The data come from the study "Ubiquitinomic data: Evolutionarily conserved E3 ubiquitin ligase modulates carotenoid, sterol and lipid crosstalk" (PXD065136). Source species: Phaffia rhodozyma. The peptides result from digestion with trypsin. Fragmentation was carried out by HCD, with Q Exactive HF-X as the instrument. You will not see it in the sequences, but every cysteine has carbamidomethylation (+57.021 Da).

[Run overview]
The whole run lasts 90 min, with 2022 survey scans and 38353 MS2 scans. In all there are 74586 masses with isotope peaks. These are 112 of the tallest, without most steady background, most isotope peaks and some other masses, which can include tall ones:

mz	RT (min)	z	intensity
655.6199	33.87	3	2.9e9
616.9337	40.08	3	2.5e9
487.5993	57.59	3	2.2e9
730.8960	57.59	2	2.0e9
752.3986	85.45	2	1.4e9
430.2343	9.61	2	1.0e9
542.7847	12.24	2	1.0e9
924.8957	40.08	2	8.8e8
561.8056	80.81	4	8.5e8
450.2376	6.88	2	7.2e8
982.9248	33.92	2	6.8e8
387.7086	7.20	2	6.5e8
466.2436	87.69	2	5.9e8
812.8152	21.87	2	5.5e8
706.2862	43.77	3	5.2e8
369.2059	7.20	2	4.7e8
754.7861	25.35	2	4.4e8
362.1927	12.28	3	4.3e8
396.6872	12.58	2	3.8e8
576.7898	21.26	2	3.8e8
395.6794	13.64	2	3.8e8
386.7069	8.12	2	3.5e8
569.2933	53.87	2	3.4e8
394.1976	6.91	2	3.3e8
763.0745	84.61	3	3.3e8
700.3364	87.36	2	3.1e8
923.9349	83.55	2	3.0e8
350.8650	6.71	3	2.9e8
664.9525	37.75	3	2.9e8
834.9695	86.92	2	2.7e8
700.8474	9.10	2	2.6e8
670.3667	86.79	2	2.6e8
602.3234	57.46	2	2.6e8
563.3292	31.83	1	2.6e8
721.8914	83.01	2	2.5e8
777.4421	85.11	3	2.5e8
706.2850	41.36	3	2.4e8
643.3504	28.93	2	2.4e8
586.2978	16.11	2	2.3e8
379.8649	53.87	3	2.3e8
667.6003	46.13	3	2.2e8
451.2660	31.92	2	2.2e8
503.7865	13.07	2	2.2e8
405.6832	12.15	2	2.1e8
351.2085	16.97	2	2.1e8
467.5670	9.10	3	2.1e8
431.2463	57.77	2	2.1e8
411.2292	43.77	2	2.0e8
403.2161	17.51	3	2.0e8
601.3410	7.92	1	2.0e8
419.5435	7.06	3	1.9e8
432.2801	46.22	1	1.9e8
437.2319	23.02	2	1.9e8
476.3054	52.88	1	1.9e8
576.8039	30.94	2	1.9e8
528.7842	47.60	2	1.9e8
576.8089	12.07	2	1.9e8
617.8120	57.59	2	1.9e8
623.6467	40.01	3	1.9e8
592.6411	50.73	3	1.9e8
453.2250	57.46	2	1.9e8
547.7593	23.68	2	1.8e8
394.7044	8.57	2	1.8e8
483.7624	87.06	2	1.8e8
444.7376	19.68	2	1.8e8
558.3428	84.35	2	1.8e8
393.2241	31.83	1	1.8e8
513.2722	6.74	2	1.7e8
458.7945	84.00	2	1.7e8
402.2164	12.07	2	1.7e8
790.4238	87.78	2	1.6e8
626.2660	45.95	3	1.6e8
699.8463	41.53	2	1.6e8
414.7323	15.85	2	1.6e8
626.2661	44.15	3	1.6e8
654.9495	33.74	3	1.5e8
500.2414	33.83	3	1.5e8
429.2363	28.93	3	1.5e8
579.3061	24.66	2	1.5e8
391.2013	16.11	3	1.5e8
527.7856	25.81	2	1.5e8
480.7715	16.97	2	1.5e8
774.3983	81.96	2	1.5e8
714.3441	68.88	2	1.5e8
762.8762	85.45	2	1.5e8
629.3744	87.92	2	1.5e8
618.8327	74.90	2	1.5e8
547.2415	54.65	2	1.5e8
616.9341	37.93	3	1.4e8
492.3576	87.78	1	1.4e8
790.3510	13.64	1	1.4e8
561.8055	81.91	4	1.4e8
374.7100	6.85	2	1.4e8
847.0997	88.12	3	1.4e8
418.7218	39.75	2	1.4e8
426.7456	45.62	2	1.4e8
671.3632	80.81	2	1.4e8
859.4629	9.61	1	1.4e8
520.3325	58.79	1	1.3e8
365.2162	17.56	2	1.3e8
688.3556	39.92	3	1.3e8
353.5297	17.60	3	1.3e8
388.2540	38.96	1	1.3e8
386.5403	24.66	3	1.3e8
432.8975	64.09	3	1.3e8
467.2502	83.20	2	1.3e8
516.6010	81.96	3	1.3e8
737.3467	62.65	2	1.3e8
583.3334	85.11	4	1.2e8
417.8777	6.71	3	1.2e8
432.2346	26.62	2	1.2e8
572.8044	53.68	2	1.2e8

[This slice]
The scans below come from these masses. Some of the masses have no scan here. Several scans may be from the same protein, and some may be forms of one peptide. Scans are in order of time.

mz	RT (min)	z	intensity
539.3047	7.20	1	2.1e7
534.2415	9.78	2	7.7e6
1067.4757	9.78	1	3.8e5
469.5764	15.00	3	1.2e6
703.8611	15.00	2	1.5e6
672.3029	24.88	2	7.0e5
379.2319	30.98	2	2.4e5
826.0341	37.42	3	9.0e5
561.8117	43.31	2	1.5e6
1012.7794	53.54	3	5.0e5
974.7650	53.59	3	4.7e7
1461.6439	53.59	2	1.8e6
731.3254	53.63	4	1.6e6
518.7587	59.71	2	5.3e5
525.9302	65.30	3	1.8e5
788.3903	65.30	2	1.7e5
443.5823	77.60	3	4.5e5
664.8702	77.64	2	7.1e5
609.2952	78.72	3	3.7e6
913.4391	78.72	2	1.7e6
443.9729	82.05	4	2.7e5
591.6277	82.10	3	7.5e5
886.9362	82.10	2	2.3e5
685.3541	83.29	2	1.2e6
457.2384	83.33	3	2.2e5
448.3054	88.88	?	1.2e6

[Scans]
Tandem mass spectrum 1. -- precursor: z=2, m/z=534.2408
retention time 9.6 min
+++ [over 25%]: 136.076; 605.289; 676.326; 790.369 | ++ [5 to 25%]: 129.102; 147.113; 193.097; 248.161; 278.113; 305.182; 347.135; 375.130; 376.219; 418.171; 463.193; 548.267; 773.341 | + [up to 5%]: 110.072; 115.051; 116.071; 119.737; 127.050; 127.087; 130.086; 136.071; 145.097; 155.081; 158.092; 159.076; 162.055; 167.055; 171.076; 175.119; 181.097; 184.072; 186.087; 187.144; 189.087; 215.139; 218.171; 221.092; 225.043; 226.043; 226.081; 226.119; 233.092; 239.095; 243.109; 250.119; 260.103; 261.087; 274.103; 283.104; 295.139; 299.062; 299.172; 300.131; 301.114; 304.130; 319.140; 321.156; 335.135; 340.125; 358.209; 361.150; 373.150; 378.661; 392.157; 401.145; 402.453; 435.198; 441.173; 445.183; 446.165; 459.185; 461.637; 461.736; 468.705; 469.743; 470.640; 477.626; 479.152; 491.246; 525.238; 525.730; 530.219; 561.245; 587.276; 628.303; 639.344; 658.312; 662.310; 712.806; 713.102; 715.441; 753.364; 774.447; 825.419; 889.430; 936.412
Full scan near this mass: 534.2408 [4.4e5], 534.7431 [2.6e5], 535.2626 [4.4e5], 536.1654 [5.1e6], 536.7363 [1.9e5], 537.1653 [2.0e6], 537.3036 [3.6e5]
Proposed peptide: GGYNAGGDAGTK, high
From: Ps16 protein (A0A0F7SR68, Phaffia rhodozyma)
Peak assignments: 136.076 imm Y, 605.289 y7, 676.326 y8, 790.369 y9, 376.219 y4, 278.113 b3, 773.341 y9-NH3, 548.267 y6, 129.102 y1-H2O, 305.182 y3, 375.130 b4-NH3, 463.193 b5, 147.113 y1, 193.097 internal GY-CO, 248.161 y2, 446.165 b5-NH3, 158.092 internal NA-CO, 186.087 internal NA, 587.276 y7-H2O, 491.246 y5, 392.157 b4, 250.119 a3, 435.198 a5, 658.312 y8-H2O, 300.131 internal NAGG, 115.051 b2, 130.086 y1-NH3, 445.183 b5-H2O, 335.135 internal GYN, 260.103 b3-H2O, 221.092 internal GY, 358.209 y4-H2O, 468.705 y10-NH3++, 525.238 prec-H2O++, 159.076 internal GT, 301.114 internal AGGD, 243.109 internal NAG, 936.412 y10-NH3, 525.730 prec-NH3++

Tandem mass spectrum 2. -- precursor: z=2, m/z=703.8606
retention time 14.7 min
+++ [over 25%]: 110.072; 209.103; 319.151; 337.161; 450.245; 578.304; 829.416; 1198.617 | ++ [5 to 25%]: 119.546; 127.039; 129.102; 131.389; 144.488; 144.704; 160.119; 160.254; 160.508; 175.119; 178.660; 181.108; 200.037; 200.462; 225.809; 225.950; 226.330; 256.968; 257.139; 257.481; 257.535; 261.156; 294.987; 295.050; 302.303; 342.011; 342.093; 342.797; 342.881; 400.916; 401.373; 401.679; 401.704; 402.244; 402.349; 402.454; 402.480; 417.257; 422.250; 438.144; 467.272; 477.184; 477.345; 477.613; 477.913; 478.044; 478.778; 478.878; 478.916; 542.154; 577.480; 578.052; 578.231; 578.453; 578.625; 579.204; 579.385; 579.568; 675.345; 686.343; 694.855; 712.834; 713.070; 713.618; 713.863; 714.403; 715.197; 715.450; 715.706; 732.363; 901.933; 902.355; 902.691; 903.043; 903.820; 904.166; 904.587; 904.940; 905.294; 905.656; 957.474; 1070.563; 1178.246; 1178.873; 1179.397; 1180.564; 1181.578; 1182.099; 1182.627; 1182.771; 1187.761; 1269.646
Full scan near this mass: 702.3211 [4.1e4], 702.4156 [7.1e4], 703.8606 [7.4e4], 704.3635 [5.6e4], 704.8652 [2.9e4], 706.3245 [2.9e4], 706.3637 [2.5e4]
Proposed peptide: HAQIQPGPGSTSAR, high
From: Large ribosomal subunit protein mL43 (A0A0F7SJ17, Phaffia rhodozyma)
Peak assignments: 209.103 b2, 578.304 b5, 1198.617 y12, 110.072 imm H, 319.151 b3-H2O, 450.245 b4, 337.161 b3, 957.474 y10, 1070.563 y11, 694.855 prec-H2O++, 181.108 a2, 1269.646 y13, 175.119 y1, 422.250 a4, 732.363 y8

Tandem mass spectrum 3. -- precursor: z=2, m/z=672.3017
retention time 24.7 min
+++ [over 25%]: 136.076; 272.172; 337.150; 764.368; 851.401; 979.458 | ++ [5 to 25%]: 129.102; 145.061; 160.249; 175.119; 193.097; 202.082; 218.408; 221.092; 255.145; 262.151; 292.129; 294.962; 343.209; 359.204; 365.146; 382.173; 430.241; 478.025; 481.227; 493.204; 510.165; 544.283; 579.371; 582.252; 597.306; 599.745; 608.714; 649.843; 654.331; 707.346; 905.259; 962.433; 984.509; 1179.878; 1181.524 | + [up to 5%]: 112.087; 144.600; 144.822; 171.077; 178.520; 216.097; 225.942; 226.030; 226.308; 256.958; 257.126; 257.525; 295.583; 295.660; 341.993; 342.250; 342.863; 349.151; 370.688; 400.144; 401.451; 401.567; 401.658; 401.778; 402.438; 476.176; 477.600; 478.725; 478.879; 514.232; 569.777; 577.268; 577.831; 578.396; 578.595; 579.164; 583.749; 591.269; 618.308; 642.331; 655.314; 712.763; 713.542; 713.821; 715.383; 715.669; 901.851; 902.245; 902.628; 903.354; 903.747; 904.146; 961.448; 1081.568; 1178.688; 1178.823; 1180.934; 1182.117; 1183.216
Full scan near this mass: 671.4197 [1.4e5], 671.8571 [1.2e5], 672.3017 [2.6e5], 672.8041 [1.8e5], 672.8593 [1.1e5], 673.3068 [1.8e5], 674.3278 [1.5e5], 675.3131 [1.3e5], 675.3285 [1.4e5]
Proposed peptide: SGGYQSGYNSAPR, high
From: Ps16 protein (A0A0F7SR68, Phaffia rhodozyma)
Peak assignments: 851.401 y8, 136.076 imm Y, 764.368 y7, 337.150 a4, 979.458 y9, 272.172 y2, 544.283 y5, 202.082 b3, 193.097 internal GY-CO, 962.433 y9-NH3, 365.146 b4, 481.227 y9-H2O++, 707.346 y6, 175.119 y1, 292.129 internal YQ, 430.241 y4, 343.209 y3, 255.145 y2-NH3, 221.092 internal GY, 493.204 b5, 1181.524 y11-H2O, 145.061 b2, 349.151 internal GYQ, 961.448 y9-H2O, 216.097 internal QS, 112.087 imm R-NH3, 591.269 y11-H2O++, 476.176 b5-NH3

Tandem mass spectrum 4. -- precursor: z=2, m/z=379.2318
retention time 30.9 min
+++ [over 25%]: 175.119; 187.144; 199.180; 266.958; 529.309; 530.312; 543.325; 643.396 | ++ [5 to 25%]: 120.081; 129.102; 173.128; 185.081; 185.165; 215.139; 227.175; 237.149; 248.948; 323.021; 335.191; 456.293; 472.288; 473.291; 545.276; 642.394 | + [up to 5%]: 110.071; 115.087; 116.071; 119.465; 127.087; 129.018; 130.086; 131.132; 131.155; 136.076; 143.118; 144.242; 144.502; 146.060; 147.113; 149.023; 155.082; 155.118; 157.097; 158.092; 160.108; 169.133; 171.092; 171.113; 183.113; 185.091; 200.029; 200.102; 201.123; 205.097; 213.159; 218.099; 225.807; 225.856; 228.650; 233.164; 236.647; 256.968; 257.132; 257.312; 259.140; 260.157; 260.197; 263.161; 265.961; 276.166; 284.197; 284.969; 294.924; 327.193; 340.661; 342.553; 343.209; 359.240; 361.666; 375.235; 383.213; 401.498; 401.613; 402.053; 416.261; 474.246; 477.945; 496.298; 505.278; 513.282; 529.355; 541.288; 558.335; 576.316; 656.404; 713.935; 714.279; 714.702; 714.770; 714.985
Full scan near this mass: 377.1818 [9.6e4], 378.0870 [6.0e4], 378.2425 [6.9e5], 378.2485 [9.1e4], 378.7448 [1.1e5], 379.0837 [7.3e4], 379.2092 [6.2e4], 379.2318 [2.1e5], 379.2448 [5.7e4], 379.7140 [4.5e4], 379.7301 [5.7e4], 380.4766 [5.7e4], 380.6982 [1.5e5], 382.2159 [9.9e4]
Proposed peptide: TLSPALR, fairly high
From: Predicted G-protein coupled receptor (A0A0F7SUT4, Phaffia rhodozyma)
Peak assignments: 187.144 a2, 543.325 y5, 175.119 y1, 456.293 y4, 215.139 b2, 158.092 y1-NH3, 228.650 y4++, 263.161 y5-H2O++, 359.240 y3, 656.404 y6
Probably co-isolated: ILGPVTR (2+), giving 227.175 b2, 276.166 y2, 284.197 b3, 375.235 y3, 472.288 y4, 529.309 y5, 642.394 y6

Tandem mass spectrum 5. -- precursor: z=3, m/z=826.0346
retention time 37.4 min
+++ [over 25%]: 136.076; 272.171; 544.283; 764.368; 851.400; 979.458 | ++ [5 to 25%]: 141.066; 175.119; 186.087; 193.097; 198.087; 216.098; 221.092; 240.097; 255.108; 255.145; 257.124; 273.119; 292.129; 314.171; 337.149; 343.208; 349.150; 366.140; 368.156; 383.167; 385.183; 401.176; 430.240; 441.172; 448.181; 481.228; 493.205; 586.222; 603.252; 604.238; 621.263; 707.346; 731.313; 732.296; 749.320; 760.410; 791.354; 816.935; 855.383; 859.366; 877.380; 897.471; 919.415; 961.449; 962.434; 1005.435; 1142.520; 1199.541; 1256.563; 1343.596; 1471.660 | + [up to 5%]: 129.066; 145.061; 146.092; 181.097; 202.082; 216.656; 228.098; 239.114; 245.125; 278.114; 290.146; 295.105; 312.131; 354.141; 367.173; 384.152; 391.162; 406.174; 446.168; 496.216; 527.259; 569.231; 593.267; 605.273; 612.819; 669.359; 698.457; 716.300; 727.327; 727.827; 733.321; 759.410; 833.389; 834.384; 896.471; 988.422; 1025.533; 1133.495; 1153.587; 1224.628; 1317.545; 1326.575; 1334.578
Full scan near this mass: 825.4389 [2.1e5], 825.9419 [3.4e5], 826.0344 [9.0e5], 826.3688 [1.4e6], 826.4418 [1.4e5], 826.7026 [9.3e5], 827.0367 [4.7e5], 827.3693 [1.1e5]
Relative to scan 3, the neutral mass is about 1132.49 Da heavier. The peaks in common include that scan's y2, y3, y4, y5, y6, y7, y8 and y9. Shifted by that mass: scan 3's b3 to 1334.578 (b14 here).
Proposed peptide: GGASQGYQQQQSGGYQSGYNSAPR, high
From: Ps16 protein (A0A0F7SR68, Phaffia rhodozyma)
Peak assignments: 851.400 y8, 136.076 imm Y, 764.368 y7, 979.458 y9, 272.171 y2, 544.283 y5, 1343.596 y13, 1256.563 y12, 430.240 y4, 343.208 y3, 216.098 internal SQ, 273.119 b4, 257.124 internal QQ, 707.346 y6, 962.434 y9-NH3, 186.087 b3, 481.228 y9-H2O++, 621.263 b7, 193.097 internal GY-CO, 292.129 internal YQ, 1142.520 y10, 401.176 b5, 603.252 b7-H2O, 1199.541 y11, 877.380 b9, 175.119 y1, 383.167 b5-H2O, 749.320 b8, 385.183 internal QQQ, 255.108 b4-H2O, 255.145 y2-NH3, 198.087 internal SQ-H2O, 221.092 internal GY, 859.366 b9-H2O, 441.172 b6-NH3, 349.150 internal QGY, 731.313 b8-H2O, 732.296 b8-NH3, 961.449 y9-H2O, 1471.660 y14, 1005.435 b10, 855.383 y16-H2O++, 791.354 y15-H2O++, 919.415 y17-H2O++, 604.238 b7-NH3, 727.827 y14-H2O++ iso1, 727.327 y14-H2O++, 384.152 b5-NH3, 278.114 internal YN, 202.082 internal NS, 1326.575 y13-NH3, 593.267 a7, 527.259 y5-NH3, 1133.495 b11, 245.125 a4, 406.174 internal GGYQ, 1317.545 b14-NH3, 1334.578 b14, 833.389 y8-H2O, 129.066 internal GA, 145.061 internal SG

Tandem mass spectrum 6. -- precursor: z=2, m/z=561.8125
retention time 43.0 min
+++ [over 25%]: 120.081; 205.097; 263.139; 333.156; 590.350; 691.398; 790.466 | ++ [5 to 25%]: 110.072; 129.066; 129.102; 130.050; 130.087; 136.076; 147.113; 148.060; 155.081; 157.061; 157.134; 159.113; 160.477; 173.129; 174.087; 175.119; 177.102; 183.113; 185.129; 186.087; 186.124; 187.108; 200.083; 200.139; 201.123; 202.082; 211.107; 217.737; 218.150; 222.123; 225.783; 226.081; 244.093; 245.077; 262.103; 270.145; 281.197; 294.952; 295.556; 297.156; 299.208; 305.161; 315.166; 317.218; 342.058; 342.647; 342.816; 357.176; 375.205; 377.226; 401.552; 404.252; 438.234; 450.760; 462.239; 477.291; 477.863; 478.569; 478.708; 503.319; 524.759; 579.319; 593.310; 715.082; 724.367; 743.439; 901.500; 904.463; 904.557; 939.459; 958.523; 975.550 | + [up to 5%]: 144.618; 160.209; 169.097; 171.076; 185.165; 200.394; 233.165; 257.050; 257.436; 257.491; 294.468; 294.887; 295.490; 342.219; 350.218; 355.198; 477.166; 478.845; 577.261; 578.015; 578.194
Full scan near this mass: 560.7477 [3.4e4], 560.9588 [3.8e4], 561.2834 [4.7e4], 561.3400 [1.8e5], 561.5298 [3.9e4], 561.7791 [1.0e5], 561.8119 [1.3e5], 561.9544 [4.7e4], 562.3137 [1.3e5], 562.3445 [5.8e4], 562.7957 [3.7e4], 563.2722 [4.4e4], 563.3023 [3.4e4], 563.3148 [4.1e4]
Proposed peptide: FGQVTSVSVAK, high
From: Ps16 protein (A0A0F7SR68, Phaffia rhodozyma)
Peak assignments: 120.081 imm F, 691.398 y7, 333.156 b3, 790.466 y8, 205.097 b2, 590.350 y6, 129.102 y1-H2O, 218.150 y2, 147.113 y1, 404.252 y4, 975.550 y10, 200.139 y2-H2O, 177.102 a2, 186.087 internal GQ, 450.760 y9-H2O++, 130.087 y1-NH3, 299.208 y3-H2O, 159.113 internal SV-CO, 201.123 y2-NH3, 305.161 a3, 187.108 internal SV, 901.500 y9-NH3, 503.319 y5, 317.218 y3, 958.523 y10-NH3, 169.097 internal SV-H2O

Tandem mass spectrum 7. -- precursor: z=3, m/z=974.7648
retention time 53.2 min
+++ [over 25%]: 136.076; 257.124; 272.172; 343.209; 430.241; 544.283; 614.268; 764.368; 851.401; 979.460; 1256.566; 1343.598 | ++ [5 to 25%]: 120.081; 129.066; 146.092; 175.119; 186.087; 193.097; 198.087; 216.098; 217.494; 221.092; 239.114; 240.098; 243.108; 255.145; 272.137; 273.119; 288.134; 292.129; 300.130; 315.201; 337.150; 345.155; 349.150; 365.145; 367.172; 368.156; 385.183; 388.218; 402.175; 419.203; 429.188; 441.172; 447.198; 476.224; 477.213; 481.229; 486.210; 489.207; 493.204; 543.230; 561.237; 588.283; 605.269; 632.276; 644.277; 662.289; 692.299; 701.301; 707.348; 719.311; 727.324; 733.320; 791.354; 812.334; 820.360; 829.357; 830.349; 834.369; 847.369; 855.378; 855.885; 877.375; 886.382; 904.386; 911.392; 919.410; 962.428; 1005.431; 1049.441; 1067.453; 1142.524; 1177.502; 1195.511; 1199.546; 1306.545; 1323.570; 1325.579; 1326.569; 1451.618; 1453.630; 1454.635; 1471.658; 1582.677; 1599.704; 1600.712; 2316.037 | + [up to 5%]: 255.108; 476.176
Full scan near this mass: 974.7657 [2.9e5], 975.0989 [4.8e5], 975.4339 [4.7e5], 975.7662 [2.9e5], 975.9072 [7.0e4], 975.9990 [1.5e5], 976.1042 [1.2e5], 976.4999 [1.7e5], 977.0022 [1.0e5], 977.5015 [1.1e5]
Relative to scan 5, this peptide measures about 446.19 Da heavier. Shared peaks include that scan's y7, y8, y9, y10, y11, y12, y13 and y14. Shifted by that mass: that scan's b4 to 719.311 (b10 here), b5 to 847.369 (b11 here), b7 to 1067.453 (b13 here), b8 to 1195.511 (b14 here), b9 to 1323.570 (b15 here).
Proposed peptide: GGAGGFGGASQGYQQQQSGGYQSGYNSAPR, high
From: Ps16 protein (A0A0F7SR68, Phaffia rhodozyma)
Peak assignments: 851.401 y8, 272.172 y2, 1343.598 y13, 1256.566 y12, 979.460 y9, 764.368 y7, 136.076 imm Y, 430.241 y4, 614.268 b9-H2O, 544.283 y5, 257.124 internal QQ, 343.209 y3, 1199.546 y11, 419.203 a6, 1471.658 y14, 1142.524 y10, 447.198 b6, 847.369 b11, 429.188 b6-H2O, 1195.511 b14, 707.348 y6, 1049.441 b13-H2O, 486.210 b7-H2O, 701.301 b10-H2O, 1067.453 b13, 791.354 y15-H2O++, 216.098 internal SQ, 300.130 b5, 175.119 y1, 829.357 b11-H2O, 198.087 internal SQ-H2O, 962.428 y9-NH3, 193.097 internal GY-CO, 543.230 b8-H2O, 1323.570 b15, 632.276 b9, 292.129 internal YQ, 1177.502 b14-H2O, 349.150 internal QGY, 719.311 b10, 385.183 internal QQQ, 255.145 y2-NH3, 481.229 y9-H2O++, 1454.635 y14-NH3, 727.324 y14-H2O++, 855.885 y16-NH3++, 1600.712 y15 iso1, 272.137 a5, 243.108 b4, 904.386 b12, 129.066 internal GA, 919.410 y17-H2O++, 1599.704 y15, 886.382 b12-H2O, 273.119 internal SQG, 834.369 y8-NH3, 120.081 imm F, 855.378 y16-H2O++, 1451.618 b16, 221.092 internal GY, 830.349 b11-NH3, 1326.569 y13-NH3, 561.237 b8, 1325.579 y13-H2O, 365.145 internal YNS, 1306.545 b15-NH3, 186.087 b3, 1582.677 y15-NH3, 255.108 internal SQG-H2O

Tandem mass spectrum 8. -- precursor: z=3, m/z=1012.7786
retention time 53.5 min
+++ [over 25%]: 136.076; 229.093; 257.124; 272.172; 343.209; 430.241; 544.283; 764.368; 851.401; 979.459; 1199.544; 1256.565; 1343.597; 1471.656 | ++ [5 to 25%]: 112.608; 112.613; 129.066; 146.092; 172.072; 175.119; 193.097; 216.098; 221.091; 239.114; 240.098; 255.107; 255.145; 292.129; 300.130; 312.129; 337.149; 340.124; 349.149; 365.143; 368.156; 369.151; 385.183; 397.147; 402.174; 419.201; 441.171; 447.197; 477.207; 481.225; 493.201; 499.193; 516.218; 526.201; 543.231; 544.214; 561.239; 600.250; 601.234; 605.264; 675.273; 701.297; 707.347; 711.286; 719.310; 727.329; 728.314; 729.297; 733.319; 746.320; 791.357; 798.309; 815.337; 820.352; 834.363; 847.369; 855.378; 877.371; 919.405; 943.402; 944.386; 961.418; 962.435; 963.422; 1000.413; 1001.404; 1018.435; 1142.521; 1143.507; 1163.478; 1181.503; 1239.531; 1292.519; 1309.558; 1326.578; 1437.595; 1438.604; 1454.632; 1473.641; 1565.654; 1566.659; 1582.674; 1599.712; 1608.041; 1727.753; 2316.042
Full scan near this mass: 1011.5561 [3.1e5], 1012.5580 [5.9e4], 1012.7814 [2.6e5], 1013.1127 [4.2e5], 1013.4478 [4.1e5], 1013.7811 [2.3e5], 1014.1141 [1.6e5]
Compared with scan 7, this peptide measures about 114.04 Da heavier. The peaks in common include that scan's y8, y9, y10, y11, y12, y13, y14 and y15. Shifted by that mass: that scan's b3 to 300.130 (b4 here), b6 to 561.239 (b7 here), b9 to 746.320 (b10 here), b11 to 961.418 (b12 here), b12 to 1018.435 (b13 here).
Proposed peptide: NGGAGGFGGASQGYQQQQSGGYQSGYNSAPR, high
From: Ps16 protein (A0A0F7SR68, Phaffia rhodozyma)
Peak assignments: 272.172 y2, 851.401 y8, 1343.597 y13, 1256.565 y12, 979.459 y9, 764.368 y7, 544.283 y5, 257.124 internal QQ, 136.076 imm Y, 229.093 b3, 430.241 y4, 343.209 y3, 1471.656 y14, 1199.544 y11, 1142.521 y10, 397.147 b6-NH3, 729.297 b10-NH3, 172.072 b2, 300.130 b4, 707.347 y6, 728.314 b10-H2O, 544.214 b7-NH3, 175.119 y1, 193.097 internal GY-CO, 962.435 y9-NH3, 1309.558 b15, 292.129 internal YQ, 385.183 internal QQQ, 1599.712 y15, 727.329 y14-H2O++, 961.418 b12, 943.402 b12-H2O, 543.231 b7-H2O, 791.357 y15-H2O++, 216.098 internal SQ, 746.320 b10, 1454.632 y14-NH3, 1181.503 b14, 1018.435 b13, 1326.578 y13-NH3, 255.145 y2-NH3, 349.149 internal QGY, 340.124 b5-NH3, 855.378 y16-H2O++, 1163.478 b14-H2O, 1001.404 b13-NH3, 815.337 b11-H2O, 221.091 internal GY, 561.239 b7, 601.234 b8-NH3, 1582.674 y15-NH3, 600.250 b8-H2O, 1292.519 b15-NH3, 1239.531 y12-NH3, 944.386 b12-NH3, 477.207 internal QGYQ, 481.225 y9-H2O++, 129.066 internal GA, 365.143 internal YNS

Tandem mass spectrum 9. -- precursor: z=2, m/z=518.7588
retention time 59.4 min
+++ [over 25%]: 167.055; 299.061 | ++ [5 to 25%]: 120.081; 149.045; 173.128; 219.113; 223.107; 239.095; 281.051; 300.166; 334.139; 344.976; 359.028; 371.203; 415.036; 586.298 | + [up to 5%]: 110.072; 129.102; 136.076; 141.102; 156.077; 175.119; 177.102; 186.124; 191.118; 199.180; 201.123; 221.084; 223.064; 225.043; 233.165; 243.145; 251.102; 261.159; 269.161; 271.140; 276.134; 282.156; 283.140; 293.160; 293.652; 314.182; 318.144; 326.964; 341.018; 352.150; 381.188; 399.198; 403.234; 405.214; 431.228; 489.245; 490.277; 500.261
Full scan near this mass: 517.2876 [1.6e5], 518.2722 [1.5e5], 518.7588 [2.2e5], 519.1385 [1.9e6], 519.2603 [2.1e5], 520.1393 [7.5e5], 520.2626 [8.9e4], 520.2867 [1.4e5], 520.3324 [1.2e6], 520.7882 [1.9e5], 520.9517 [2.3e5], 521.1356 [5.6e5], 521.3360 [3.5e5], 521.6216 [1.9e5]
Proposed peptide: SYTVPGYLH, medium
From: Large ribosomal subunit protein mL43 (A0A0F7SJ17, Phaffia rhodozyma), if the peptide is right
Peak assignments: 223.107 a2, 586.298 y5, 334.139 b3-H2O, 156.077 y1, 251.102 b2, 136.076 imm Y, 352.150 b3, 269.161 y2, 293.652 y5++, 110.072 imm H, 489.245 y4

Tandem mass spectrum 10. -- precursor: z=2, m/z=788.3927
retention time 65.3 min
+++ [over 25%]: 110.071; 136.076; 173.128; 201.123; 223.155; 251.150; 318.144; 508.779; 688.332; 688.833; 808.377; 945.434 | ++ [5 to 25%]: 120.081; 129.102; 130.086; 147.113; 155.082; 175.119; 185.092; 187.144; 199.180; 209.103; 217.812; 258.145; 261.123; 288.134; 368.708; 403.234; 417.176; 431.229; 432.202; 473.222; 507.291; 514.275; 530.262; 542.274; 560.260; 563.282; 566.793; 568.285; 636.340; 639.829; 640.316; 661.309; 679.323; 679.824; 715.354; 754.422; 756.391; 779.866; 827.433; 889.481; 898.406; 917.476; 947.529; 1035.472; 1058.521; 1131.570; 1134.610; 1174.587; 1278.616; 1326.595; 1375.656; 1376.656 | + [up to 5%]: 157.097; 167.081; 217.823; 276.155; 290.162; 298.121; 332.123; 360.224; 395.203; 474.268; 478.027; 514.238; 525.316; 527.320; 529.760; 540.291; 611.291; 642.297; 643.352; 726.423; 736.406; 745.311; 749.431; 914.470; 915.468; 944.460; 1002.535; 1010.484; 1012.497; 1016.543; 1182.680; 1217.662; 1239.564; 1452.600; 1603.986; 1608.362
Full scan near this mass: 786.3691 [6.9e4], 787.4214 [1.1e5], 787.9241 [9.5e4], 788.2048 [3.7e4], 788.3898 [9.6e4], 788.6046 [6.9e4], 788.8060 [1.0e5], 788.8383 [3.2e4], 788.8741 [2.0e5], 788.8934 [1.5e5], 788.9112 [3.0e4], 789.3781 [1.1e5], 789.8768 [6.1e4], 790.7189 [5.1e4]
Proposed peptide: TVPGYLHFTQPCR, high
From: Large ribosomal subunit protein mL43 (A0A0F7SJ17, Phaffia rhodozyma)
Peak assignments: 688.833 y11++ iso1, 688.332 y11++, 173.128 a2, 136.076 imm Y, 945.434 y7, 110.071 imm H, 318.144 internal PGY, 201.123 b2, 808.377 y6, 1376.656 y11 iso1, 1375.656 y11, 661.309 y5, 120.081 imm F, 473.222 y7++, 568.285 internal PGYLH, 431.229 internal PGYL, 432.202 y3, 679.824 y11-NH3++, 1058.521 y8, 715.354 internal PGYLHF, 560.260 y4, 175.119 y1, 679.323 y11-H2O++, 529.760 y8++, 915.468 b8, 514.238 internal HFTQ, 611.291 y9++

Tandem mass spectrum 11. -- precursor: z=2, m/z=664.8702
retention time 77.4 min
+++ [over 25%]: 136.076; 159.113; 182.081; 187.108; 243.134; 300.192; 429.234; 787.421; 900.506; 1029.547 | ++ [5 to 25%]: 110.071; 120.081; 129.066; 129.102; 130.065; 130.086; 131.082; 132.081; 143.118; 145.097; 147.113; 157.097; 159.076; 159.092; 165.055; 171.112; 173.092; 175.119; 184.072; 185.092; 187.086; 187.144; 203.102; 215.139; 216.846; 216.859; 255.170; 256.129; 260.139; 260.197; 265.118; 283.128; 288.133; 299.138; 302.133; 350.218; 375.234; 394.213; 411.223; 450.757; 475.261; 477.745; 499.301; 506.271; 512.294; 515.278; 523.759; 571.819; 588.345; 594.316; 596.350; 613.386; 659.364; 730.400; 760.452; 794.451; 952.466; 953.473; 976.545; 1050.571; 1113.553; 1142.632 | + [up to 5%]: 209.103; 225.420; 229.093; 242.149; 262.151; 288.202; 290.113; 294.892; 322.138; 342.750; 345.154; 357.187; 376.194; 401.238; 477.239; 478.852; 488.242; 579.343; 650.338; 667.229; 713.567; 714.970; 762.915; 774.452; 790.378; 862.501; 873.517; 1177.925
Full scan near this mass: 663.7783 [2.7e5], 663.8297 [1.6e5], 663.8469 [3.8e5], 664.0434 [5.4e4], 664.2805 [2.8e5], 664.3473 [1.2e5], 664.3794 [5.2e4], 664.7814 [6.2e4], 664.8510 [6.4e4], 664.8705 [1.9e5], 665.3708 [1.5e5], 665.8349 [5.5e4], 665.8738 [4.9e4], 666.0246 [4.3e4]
Proposed peptide: SVLEIGAFHSIR, high
From: 26S proteasome regulatory complex, subunit RPN12/PSMD8 (A0A0F7SUI7, Phaffia rhodozyma)
Peak assignments: 787.421 y7, 900.506 y8, 187.108 b2, 159.113 a2, 1029.547 y9, 243.134 internal LE, 300.192 b3, 429.234 b4, 215.139 internal LE-CO, 1142.632 y10, 175.119 y1, 110.071 imm H, 571.819 y10++, 450.757 y8++, 659.364 y5, 512.294 y4, 730.400 y6, 375.234 y3, 120.081 imm F, 143.118 internal IG-CO, 411.223 b4-H2O, 506.271 y9-H2O++, 129.066 internal GA, 394.213 y7++, 171.112 internal IG, 515.278 y9++, 242.149 internal IGA, 401.238 a4, 288.202 y2, 357.187 y6-NH3++

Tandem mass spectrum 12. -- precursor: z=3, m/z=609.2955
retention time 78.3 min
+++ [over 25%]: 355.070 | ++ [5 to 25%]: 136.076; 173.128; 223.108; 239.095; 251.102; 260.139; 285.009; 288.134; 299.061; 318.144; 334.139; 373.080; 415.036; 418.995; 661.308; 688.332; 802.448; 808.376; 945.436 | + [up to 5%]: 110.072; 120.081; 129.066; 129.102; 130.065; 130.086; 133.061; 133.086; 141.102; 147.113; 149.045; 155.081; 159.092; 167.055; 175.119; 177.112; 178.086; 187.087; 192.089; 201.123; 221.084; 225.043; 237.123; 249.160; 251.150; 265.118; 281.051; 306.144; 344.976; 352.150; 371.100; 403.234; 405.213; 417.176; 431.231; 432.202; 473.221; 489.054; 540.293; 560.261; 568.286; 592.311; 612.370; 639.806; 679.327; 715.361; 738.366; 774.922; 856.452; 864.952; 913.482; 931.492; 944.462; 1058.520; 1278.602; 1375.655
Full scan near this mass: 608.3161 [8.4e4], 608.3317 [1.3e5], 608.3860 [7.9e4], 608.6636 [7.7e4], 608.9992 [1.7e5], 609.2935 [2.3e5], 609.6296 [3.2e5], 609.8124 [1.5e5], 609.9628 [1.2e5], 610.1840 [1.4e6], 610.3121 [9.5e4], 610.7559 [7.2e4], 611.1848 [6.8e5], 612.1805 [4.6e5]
Against scan 10, the neutral mass is about 250.09 Da heavier. The peaks in common include that scan's y4, y5, y6, y7, y7++, y8, y11 and y11++.
Proposed peptide: SYTVPGYLHFTQPCR, high
From: Large ribosomal subunit protein mL43 (A0A0F7SJ17, Phaffia rhodozyma)
Peak assignments: 223.108 a2, 688.332 y11++, 945.436 y7, 334.139 b3-H2O, 136.076 imm Y, 808.376 y6, 318.144 internal PGY, 251.102 b2, 661.308 y5, 352.150 b3, 432.202 y3, 110.072 imm H, 473.221 y7++, 120.081 imm F, 568.286 internal PGYLH, 639.806 y10++, 175.119 y1, 715.361 internal PGYLHF, 1375.655 y11, 1058.520 y8, 431.231 internal PGYL, 560.261 y4, 679.327 y11-H2O++, 1278.602 y10
Probably co-isolated: TWEPLCVSVK (2+), giving 147.113 y1, 288.134 b2, 417.176 b3, 592.311 y5, 802.448 y7, 931.492 y8

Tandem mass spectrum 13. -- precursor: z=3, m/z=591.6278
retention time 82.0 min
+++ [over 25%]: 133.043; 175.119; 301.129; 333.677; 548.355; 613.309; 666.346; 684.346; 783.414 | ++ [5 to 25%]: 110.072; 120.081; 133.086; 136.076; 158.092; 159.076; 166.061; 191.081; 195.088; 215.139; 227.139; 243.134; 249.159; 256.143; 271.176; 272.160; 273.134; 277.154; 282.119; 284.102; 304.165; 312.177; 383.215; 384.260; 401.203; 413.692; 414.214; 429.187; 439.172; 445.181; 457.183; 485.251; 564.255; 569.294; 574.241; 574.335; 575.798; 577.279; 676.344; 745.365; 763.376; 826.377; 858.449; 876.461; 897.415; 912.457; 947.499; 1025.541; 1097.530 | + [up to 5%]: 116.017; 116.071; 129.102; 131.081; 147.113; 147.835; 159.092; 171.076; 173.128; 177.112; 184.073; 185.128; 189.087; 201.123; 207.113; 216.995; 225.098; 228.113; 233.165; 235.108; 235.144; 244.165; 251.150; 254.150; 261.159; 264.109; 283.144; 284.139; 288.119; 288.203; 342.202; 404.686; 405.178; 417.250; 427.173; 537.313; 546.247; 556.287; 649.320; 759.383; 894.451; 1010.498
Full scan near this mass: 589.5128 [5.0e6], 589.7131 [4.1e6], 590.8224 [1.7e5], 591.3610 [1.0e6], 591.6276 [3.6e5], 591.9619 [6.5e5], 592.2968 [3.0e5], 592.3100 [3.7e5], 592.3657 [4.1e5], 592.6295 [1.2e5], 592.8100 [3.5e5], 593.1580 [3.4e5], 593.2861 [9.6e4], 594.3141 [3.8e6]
Proposed peptide: YHLYVSLACPWAHR, high
From: Glutathione S-transferase omega-like 2 (A0A0F7SL59, Phaffia rhodozyma)
Peak assignments: 666.346 y5, 175.119 y1, 133.043 imm C(cam), 301.129 b2, 333.677 y5++, 826.377 y6, 414.214 b3, 383.215 y3, 569.294 y4, 110.072 imm H, 897.415 y7, 745.365 b6-H2O, 763.376 b6, 947.499 b8, 136.076 imm Y, 858.449 b7-H2O, 676.344 b5, 413.692 y6++, 876.461 b7, 312.177 y2, 1097.530 y9, 273.134 a2, 277.154 internal LY, 249.159 internal LY-CO, 158.092 y1-NH3, 577.279 b4, 256.143 internal PW-CO, 201.123 internal SL, 173.128 internal SL-CO, 405.178 y6-NH3++, 649.320 y5-NH3, 284.139 internal PW, 1010.498 y8, 251.150 internal HL, 159.092 imm W, 185.128 internal LA
Probably co-isolated: SALEVAGAYFR (2+), giving 159.076 b2, 272.160 b3, 401.203 b4, 485.251 y3, 556.287 y4, 613.309 y5, 684.346 y6, 783.414 y7, 912.457 y8, 1025.541 y9

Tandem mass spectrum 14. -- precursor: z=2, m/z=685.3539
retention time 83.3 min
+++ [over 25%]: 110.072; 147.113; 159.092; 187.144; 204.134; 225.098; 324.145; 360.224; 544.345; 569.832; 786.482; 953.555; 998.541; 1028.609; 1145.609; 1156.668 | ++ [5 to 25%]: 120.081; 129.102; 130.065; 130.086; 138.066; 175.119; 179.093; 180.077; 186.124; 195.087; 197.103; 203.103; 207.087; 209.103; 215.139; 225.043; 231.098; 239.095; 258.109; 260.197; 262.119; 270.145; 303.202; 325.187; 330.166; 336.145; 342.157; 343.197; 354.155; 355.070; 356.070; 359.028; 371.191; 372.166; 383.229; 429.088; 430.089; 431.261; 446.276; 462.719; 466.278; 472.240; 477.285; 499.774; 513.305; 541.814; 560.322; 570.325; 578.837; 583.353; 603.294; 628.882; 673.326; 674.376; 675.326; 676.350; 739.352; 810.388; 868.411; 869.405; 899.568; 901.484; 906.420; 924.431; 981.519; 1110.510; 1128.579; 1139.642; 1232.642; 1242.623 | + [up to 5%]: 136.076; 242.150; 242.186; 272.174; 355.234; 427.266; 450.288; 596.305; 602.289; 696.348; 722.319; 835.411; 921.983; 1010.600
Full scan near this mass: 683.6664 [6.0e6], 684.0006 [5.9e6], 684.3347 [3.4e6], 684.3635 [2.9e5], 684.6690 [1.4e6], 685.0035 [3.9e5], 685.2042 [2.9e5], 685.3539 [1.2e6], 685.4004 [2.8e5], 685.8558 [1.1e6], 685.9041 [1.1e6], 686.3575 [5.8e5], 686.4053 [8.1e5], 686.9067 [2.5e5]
Proposed peptide: HSFPNLNNWLK, high
From: Glutathione S-transferase omega-like 2 (A0A0F7SL59, Phaffia rhodozyma)
Peak assignments: 110.072 imm H, 225.098 b2, 998.541 y8, 159.092 imm W, 1145.609 y9, 147.113 y1, 129.102 y1-H2O, 676.350 prec-H2O++, 372.166 b3, 1232.642 y10, 924.431 b8, 120.081 imm F, 260.197 y2, 130.086 y1-NH3, 197.103 a2, 354.155 b3-H2O, 1110.510 b9, 207.087 b2-H2O, 981.519 y8-NH3, 810.388 b7, 446.276 y3, 739.352 internal PNLNNW, 603.294 b10-H2O++, 901.484 y7, 560.322 y4, 325.187 internal PNL, 462.719 b8++, 906.420 b8-H2O, 499.774 y8++, 1128.579 y9-NH3, 242.186 y2-H2O, 696.348 b6

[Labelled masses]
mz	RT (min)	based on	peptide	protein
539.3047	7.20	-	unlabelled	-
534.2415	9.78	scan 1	GGYNAGGDAGTK	Ps16 protein (A0A0F7SR68)
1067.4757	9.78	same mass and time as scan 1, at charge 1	GGYNAGGDAGTK	Ps16 protein (A0A0F7SR68)
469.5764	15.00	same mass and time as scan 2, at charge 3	HAQIQPGPGSTSAR	Large ribosomal subunit protein mL43 (A0A0F7SJ17)
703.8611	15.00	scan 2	HAQIQPGPGSTSAR	Large ribosomal subunit protein mL43 (A0A0F7SJ17)
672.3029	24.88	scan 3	SGGYQSGYNSAPR	Ps16 protein (A0A0F7SR68)
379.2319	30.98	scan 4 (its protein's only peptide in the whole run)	TLSPALR	Predicted G-protein coupled receptor (A0A0F7SUT4) (rests on one peptide)
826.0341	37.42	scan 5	GGASQGYQQQQSGGYQSGYNSAPR	Ps16 protein (A0A0F7SR68)
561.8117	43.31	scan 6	FGQVTSVSVAK	Ps16 protein (A0A0F7SR68)
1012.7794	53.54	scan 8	NGGAGGFGGASQGYQQQQSGGYQSGYNSAPR	Ps16 protein (A0A0F7SR68)
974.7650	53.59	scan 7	GGAGGFGGASQGYQQQQSGGYQSGYNSAPR	Ps16 protein (A0A0F7SR68)
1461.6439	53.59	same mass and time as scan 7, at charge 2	GGAGGFGGASQGYQQQQSGGYQSGYNSAPR	Ps16 protein (A0A0F7SR68)
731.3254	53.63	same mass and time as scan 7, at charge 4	GGAGGFGGASQGYQQQQSGGYQSGYNSAPR	Ps16 protein (A0A0F7SR68)
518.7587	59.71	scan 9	SYTVPGYLH (uncertain)	Large ribosomal subunit protein mL43 (A0A0F7SJ17), if the peptide is right
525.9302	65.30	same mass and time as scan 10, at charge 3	TVPGYLHFTQPCR	Large ribosomal subunit protein mL43 (A0A0F7SJ17)
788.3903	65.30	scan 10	TVPGYLHFTQPCR	Large ribosomal subunit protein mL43 (A0A0F7SJ17)
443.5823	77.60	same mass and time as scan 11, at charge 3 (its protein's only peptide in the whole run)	SVLEIGAFHSIR	26S proteasome regulatory complex, subunit RPN12/PSMD8 (A0A0F7SUI7) (rests on one peptide)
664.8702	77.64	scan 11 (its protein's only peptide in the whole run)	SVLEIGAFHSIR	26S proteasome regulatory complex, subunit RPN12/PSMD8 (A0A0F7SUI7) (rests on one peptide)
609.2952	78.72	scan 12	SYTVPGYLHFTQPCR	Large ribosomal subunit protein mL43 (A0A0F7SJ17)
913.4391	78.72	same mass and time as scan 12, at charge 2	SYTVPGYLHFTQPCR	Large ribosomal subunit protein mL43 (A0A0F7SJ17)
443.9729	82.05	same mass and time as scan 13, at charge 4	YHLYVSLACPWAHR	Glutathione S-transferase omega-like 2 (A0A0F7SL59)
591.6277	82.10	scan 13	YHLYVSLACPWAHR	Glutathione S-transferase omega-like 2 (A0A0F7SL59)
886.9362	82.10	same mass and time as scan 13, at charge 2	YHLYVSLACPWAHR	Glutathione S-transferase omega-like 2 (A0A0F7SL59)
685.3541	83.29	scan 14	HSFPNLNNWLK	Glutathione S-transferase omega-like 2 (A0A0F7SL59)
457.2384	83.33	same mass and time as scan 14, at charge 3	HSFPNLNNWLK	Glutathione S-transferase omega-like 2 (A0A0F7SL59)
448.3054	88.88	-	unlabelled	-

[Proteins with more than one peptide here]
- Scans 1, 3, 5, 6, 7 and 8: 6 peptides of Ps16 protein (A0A0F7SR68, Phaffia rhodozyma). These scans cover residues 84-126 and 148-158 of its 238 residues.
- Scans 2, 10 and 12: 3 peptides of Large ribosomal subunit protein mL43 (A0A0F7SJ17, Phaffia rhodozyma). These scans cover residues 27-41 and 132-145 of its 159 residues. Scan 9 may belong here too.
- Scans 13 and 14: 2 peptides of Glutathione S-transferase omega-like 2 (A0A0F7SL59, Phaffia rhodozyma). These scans cover residues 44-57 and 262-272 of its 318 residues.